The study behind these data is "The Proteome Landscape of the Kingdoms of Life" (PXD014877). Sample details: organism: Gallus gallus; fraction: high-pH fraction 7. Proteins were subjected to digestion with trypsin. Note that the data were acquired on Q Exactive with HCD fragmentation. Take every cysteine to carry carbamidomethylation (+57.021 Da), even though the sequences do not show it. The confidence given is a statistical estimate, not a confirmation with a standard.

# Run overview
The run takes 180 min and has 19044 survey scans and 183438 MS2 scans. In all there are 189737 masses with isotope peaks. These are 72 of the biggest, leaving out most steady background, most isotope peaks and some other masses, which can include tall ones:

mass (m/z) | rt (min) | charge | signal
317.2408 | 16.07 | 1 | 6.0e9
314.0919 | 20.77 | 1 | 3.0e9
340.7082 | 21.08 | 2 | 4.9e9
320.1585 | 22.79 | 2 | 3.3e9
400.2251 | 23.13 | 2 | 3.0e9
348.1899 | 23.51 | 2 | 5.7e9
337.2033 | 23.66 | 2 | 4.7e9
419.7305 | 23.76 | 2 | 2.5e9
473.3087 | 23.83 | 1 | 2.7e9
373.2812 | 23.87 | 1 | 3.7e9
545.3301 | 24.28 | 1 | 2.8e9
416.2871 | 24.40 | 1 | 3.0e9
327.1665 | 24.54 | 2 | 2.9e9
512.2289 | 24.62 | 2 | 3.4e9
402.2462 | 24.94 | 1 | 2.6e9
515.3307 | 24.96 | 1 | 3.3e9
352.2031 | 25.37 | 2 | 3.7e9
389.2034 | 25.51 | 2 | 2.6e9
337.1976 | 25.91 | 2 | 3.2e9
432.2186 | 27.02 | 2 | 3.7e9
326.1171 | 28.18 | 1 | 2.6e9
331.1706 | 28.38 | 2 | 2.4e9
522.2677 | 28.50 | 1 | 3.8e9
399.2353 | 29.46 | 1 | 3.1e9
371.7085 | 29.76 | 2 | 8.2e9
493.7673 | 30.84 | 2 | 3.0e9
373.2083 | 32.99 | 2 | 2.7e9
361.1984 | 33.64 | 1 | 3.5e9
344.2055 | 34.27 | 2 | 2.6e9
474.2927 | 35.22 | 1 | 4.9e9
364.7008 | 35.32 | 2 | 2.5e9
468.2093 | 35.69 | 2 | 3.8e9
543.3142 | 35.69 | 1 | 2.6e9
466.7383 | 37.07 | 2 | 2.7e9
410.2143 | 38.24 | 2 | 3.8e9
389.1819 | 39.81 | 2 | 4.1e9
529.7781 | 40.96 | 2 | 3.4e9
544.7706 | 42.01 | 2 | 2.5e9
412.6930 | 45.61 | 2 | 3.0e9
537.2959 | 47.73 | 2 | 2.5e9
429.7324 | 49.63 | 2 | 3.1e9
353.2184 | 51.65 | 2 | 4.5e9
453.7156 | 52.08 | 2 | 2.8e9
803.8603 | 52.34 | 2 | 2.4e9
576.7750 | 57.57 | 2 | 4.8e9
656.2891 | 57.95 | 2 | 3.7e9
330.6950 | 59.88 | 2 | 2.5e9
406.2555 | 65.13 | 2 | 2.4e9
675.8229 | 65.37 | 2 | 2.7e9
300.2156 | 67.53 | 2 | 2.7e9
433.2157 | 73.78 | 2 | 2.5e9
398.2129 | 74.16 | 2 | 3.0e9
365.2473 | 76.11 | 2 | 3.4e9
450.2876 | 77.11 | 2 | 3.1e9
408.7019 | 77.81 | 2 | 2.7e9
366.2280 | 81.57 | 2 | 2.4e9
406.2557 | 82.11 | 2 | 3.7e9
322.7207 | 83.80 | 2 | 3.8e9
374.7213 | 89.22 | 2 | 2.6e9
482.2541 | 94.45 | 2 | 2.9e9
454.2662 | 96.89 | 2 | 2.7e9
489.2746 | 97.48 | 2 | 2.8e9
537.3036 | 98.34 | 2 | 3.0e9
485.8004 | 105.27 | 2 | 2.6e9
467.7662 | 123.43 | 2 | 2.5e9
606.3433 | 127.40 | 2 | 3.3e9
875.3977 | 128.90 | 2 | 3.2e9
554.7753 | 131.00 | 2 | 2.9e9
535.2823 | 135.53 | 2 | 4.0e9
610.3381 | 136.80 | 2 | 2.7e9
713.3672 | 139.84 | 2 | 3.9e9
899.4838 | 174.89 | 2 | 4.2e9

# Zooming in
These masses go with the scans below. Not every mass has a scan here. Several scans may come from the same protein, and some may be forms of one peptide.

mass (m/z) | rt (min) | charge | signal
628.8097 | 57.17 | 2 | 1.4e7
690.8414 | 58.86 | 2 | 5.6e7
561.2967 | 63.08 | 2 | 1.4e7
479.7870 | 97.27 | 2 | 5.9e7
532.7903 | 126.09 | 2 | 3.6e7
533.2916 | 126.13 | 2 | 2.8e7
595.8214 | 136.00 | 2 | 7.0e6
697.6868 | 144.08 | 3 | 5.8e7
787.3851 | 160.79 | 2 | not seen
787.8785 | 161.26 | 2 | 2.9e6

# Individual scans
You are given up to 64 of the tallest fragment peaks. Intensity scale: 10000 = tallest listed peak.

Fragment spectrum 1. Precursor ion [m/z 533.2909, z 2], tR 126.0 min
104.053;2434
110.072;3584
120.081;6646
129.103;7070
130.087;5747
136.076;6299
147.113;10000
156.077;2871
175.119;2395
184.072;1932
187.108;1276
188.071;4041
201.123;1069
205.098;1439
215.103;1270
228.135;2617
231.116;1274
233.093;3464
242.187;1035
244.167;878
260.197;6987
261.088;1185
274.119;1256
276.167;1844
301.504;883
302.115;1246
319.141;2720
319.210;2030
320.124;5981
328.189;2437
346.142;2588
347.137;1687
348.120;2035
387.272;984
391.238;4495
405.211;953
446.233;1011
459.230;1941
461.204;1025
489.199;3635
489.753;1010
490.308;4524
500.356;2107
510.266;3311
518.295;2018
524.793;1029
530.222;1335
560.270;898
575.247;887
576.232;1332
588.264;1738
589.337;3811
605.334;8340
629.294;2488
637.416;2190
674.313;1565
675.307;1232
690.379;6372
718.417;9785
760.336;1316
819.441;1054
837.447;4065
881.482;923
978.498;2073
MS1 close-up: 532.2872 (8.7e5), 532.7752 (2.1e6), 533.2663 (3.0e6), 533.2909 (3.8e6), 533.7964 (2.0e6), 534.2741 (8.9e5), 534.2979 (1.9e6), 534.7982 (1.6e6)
Fragment assignments: [(175.119, "y1"), (276.167, "y2"), (405.211, "y3"), (518.295, "y4"), (589.337, "y5"), (690.379, "y6"), (837.447, "y7"), (228.135, "b3"), (819.441, "y7-H2O"), (120.081, "Imm-F")]
Assignment: GGLFTALETR isolated at M+1
Est. probability: 0.99

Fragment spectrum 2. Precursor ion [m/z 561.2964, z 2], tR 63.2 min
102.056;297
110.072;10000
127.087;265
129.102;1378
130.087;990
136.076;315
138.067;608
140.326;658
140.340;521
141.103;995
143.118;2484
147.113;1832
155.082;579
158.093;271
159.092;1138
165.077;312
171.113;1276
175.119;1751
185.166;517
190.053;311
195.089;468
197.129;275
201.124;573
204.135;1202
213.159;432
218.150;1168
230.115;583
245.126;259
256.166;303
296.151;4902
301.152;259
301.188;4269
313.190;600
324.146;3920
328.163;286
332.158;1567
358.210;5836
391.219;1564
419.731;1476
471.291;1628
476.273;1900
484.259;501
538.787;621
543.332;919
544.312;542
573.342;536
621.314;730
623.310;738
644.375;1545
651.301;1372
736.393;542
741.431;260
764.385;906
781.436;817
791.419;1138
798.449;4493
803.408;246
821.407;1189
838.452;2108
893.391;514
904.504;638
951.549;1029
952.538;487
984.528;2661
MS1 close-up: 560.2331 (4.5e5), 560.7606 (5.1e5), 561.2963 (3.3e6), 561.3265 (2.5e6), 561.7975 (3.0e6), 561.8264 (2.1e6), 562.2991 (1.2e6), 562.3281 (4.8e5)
Fragment assignments: [(147.113, "y1"), (204.135, "y2"), (358.210, "y4"), (471.291, "y5"), (798.449, "y8"), (324.146, "b2"), (651.301, "b5"), (764.385, "b6"), (129.102, "y1-H2O"), (130.087, "y1-NH3"), (391.219, "y8-NH3²⁺"), (296.151, "a2"), (623.310, "a5"), (736.393, "a6"), (127.087, "PG-CO internal"), (155.082, "PG internal"), (313.190, "QAL internal"), (328.163, "QQA internal"), (110.072, "Imm-H"), (159.092, "Imm-W")]
Assignment: WHQQALPGGK
Est. probability: 0.40
Competing matches: HWQQALPGGK 0.15; WHQQALGPGK 0.05
These differ by one swap of neighbours.

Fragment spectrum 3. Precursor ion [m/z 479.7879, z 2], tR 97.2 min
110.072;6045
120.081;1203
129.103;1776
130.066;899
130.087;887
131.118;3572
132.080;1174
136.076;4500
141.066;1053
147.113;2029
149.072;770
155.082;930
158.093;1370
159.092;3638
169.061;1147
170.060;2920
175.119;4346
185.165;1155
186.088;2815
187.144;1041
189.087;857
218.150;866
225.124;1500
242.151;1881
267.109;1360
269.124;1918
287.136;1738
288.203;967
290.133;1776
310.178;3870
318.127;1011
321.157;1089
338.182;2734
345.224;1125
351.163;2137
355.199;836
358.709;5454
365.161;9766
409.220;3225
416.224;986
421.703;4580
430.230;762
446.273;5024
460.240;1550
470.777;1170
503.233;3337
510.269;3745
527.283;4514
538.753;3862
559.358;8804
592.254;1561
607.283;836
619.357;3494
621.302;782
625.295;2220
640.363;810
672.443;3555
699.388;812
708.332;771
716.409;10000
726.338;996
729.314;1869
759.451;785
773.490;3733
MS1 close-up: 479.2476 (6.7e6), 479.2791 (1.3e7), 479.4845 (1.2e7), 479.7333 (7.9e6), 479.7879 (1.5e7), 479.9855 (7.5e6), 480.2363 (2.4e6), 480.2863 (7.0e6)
Fragment assignments: [(175.119, "y1"), (288.203, "y2"), (345.224, "y3"), (446.273, "y4"), (559.358, "y5"), (672.443, "y6"), (773.490, "y7"), (186.088, "b2"), (287.136, "b3"), (169.061, "b2-NH3"), (269.124, "b3-H2O"), (158.093, "a2")]
Assignment: ANTLLTGLR
Est. probability: 0.99
Another precursor seems to contribute: HEMPPHIYAITDTAYR, charge 4, m/z 479.48; its peaks: b2 267.109, y2 338.182, y3 409.220, y4 510.269, b5 592.254, y5 625.295, b6 729.314

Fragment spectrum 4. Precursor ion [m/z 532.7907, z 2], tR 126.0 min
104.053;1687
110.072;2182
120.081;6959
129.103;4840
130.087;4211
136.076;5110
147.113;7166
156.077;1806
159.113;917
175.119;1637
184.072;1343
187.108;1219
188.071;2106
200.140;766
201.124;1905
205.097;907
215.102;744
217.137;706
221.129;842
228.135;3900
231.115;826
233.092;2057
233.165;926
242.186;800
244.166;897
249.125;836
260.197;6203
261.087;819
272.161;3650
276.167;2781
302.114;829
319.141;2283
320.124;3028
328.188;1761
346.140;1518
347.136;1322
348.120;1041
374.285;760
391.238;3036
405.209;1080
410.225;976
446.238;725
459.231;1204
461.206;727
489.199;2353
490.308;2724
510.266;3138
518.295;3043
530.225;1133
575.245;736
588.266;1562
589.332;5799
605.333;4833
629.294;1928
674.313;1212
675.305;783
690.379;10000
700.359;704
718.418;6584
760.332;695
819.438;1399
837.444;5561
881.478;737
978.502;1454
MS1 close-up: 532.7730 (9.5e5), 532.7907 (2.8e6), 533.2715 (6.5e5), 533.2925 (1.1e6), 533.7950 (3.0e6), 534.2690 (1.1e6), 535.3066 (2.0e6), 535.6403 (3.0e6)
Fragment assignments: [(175.119, "y1"), (276.167, "y2"), (405.209, "y3"), (518.295, "y4"), (589.332, "y5"), (690.379, "y6"), (837.444, "y7"), (228.135, "b3"), (819.438, "y7-H2O"), (410.225, "y7-H2O²⁺"), (200.140, "a3"), (120.081, "Imm-F")]
Assignment: GGLFTALETR
Est. probability: 0.99

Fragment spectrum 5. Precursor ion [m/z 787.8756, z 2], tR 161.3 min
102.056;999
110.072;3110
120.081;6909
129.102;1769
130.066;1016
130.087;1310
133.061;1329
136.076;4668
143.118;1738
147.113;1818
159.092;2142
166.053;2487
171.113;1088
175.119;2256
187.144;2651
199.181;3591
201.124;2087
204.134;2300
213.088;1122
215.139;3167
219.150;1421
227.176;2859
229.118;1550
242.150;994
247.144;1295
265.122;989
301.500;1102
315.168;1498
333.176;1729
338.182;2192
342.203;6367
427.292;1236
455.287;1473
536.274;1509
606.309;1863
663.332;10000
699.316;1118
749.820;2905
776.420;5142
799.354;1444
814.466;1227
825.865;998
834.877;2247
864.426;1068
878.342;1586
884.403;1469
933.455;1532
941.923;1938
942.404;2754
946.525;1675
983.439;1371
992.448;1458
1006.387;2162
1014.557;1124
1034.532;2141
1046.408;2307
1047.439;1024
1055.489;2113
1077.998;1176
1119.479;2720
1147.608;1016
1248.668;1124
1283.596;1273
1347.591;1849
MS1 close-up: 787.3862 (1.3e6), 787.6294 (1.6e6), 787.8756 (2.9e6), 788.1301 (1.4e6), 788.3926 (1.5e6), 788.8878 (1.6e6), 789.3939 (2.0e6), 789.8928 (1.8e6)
Fragment assignments: [(175.119, "y1"), (338.182, "y2"), (878.342, "y6"), (1006.387, "y7"), (1119.479, "y8"), (1347.591, "y10"), (227.176, "b2"), (342.203, "b3"), (455.287, "b4"), (1283.596, "y10-CH4SO"), (199.181, "a2"), (427.292, "a4"), (136.076, "Imm-Y")]
Assignment: LLDILQDYM[Oxidation]DYR isolated at M+1
Est. probability: 0.90

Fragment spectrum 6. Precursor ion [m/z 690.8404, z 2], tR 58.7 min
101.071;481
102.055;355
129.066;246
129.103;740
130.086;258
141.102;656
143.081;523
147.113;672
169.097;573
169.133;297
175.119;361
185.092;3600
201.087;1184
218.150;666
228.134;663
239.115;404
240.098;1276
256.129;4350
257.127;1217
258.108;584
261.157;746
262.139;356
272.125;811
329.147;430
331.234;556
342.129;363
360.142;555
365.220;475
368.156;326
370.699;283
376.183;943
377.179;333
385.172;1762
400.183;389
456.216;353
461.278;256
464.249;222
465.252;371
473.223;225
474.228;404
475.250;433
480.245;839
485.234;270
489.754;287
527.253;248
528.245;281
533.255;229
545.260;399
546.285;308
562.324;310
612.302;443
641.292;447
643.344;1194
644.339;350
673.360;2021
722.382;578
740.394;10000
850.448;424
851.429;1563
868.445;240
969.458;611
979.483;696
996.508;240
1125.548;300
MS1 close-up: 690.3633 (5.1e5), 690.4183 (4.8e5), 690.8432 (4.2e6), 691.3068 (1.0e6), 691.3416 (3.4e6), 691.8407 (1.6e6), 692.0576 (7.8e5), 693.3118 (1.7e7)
Fragment assignments: [(147.113, "y1"), (261.157, "y3"), (376.183, "y4"), (475.250, "y5"), (546.285, "y6"), (643.344, "y7"), (740.394, "y8"), (370.699, "y8²⁺"), (868.445, "y9"), (996.508, "y10"), (1125.548, "y11"), (185.092, "b2"), (256.129, "b3"), (385.172, "b4"), (641.292, "b6"), (129.103, "y1-H2O"), (130.086, "y1-NH3"), (722.382, "y8-H2O"), (850.448, "y9-H2O"), (851.429, "y9-NH3"), (979.483, "y10-NH3"), (489.754, "y10-H2O²⁺"), (228.134, "a3"), (141.102, "PA-CO internal"), (143.081, "AA internal"), (169.097, "PA internal"), (201.087, "AE internal"), (240.098, "EQ-H2O internal"), (257.127, "QQ internal"), (258.108, "EQ internal"), (272.125, "AAE internal"), (329.147, "AEQ internal"), (365.220, "PPAV internal"), (400.183, "AAEQ internal"), (480.245, "PPAVD internal"), (101.071, "Imm-Q"), (102.055, "Imm-E")]
Assignment: [Acetyl]-AAAEQQPPAVDGGK
Est. probability: 0.99

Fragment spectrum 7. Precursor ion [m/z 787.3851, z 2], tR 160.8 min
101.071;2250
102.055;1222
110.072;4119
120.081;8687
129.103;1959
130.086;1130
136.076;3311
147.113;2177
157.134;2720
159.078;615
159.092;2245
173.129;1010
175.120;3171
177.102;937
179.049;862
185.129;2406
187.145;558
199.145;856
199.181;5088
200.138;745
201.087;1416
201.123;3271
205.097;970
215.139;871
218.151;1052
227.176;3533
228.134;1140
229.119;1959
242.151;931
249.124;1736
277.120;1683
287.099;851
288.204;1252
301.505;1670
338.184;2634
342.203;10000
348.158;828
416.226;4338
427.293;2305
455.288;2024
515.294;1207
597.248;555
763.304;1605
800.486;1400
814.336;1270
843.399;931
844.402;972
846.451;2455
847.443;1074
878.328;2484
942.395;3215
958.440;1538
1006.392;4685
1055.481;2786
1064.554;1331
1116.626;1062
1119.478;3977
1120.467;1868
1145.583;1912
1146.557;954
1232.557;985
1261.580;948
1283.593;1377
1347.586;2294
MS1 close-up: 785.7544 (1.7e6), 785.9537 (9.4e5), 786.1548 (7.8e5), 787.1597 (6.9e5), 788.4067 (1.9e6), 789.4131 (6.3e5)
Fragment assignments: [(175.120, "y1"), (338.184, "y2"), (763.304, "y5"), (878.328, "y6"), (1006.392, "y7"), (1119.478, "y8"), (1232.557, "y9"), (1347.586, "y10"), (227.176, "b2"), (342.203, "b3"), (455.288, "b4"), (814.336, "y6-CH4SO"), (942.395, "y7-CH4SO"), (1055.481, "y8-CH4SO"), (1283.593, "y10-CH4SO"), (199.181, "a2"), (427.293, "a4"), (101.071, "Imm-Q"), (136.076, "Imm-Y")]
Assignment: LLDILQDYM[Oxidation]DYR
Est. probability: 0.99

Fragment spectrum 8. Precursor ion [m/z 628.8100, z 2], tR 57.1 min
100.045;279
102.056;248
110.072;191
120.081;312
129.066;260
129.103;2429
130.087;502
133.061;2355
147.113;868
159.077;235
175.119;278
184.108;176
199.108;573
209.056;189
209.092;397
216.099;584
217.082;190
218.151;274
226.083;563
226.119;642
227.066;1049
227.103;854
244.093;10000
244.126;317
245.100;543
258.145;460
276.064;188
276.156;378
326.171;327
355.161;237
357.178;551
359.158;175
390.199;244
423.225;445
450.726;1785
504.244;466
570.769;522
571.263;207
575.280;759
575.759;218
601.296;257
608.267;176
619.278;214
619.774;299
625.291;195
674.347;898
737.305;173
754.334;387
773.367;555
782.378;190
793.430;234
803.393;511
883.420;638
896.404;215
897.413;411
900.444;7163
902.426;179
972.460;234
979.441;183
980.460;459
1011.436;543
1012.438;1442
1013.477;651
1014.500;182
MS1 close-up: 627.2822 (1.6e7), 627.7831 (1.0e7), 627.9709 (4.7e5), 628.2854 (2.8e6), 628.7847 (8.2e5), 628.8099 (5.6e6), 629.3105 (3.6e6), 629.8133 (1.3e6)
Fragment assignments: [(147.113, "y1"), (276.156, "y2"), (390.199, "y3"), (504.244, "y4"), (575.280, "y5"), (674.347, "y6"), (803.393, "y7"), (900.444, "y8"), (450.726, "y8²⁺"), (244.093, "b2"), (357.178, "b3"), (129.103, "y1-H2O"), (130.087, "y1-NH3"), (258.145, "y2-H2O"), (883.420, "y8-NH3"), (226.083, "b2-H2O"), (227.066, "b2-NH3"), (216.099, "a2"), (199.108, "PE-CO internal"), (209.092, "PE-H2O internal"), (227.103, "PE internal"), (326.171, "PEV internal"), (625.291, "PEVANN internal"), (102.056, "Imm-E")]
Assignment: DQIPEVANNEK
Est. probability: 0.99

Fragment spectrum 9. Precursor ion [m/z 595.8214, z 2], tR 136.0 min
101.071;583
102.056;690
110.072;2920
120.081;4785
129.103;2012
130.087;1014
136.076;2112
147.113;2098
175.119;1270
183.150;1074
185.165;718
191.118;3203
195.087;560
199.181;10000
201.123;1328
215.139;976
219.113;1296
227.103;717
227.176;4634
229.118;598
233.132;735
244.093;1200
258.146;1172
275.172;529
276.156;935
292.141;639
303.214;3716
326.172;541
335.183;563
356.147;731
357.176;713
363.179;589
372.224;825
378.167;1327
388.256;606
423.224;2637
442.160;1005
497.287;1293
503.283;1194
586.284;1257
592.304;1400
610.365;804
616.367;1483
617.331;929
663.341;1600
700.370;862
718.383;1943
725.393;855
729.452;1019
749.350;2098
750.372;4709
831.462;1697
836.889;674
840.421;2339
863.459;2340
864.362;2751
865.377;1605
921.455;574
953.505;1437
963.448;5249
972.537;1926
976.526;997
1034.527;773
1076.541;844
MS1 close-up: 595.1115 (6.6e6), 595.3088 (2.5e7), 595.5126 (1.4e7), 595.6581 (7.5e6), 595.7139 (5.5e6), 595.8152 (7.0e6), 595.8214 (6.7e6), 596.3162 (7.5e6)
Fragment assignments: [(147.113, "y1"), (275.172, "y2"), (388.256, "y3"), (503.283, "y4"), (616.367, "y5"), (729.452, "y6"), (972.537, "y8"), (219.113, "b2"), (129.103, "y1-H2O"), (130.087, "y1-NH3"), (258.146, "y2-NH3"), (191.118, "a2"), (101.071, "Imm-Q"), (120.081, "Imm-F")]
Assignment: AFDQLLDLQK
Est. probability: 0.90
Another precursor seems to contribute: LPGHAGSVNELAFHPEEPIILSASSDKR, charge 5, m/z 595.11; its peaks: y1 175.119, y2 303.214, y5 592.304, y6 663.341, y7 750.372, y8 863.459

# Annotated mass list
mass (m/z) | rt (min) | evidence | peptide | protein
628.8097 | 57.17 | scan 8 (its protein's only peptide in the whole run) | DQIPEVANNEK | MYC (rests on one peptide)
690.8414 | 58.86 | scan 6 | [Acetyl]-AAAEQQPPAVDGGK | COMMD1
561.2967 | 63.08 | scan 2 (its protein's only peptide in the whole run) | WHQQALPGGK (only a guess) | zfr-1, if the peptide is right (rests on one peptide)
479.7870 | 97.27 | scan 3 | ANTLLTGLR | CHD1L
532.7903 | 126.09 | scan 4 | GGLFTALETR | CHD1L
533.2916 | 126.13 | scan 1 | GGLFTALETR isolated at M+1 | CHD1L
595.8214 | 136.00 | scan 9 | AFDQLLDLQK | CHD1L
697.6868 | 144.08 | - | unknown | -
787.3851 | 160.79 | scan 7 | LLDILQDYM[Oxidation]DYR | CHD1L
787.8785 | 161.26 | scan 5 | LLDILQDYM[Oxidation]DYR isolated at M+1 | CHD1L

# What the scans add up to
- Scans 1, 3, 4, 5, 7 and 9: 4 peptides of Chromodomain-helicase-DNA-binding protein 1-like (CHD1L, A0A8V1A5B5). These scans cover residues 377-388, 592-601, 618-626 and 752-761 of its 897 residues.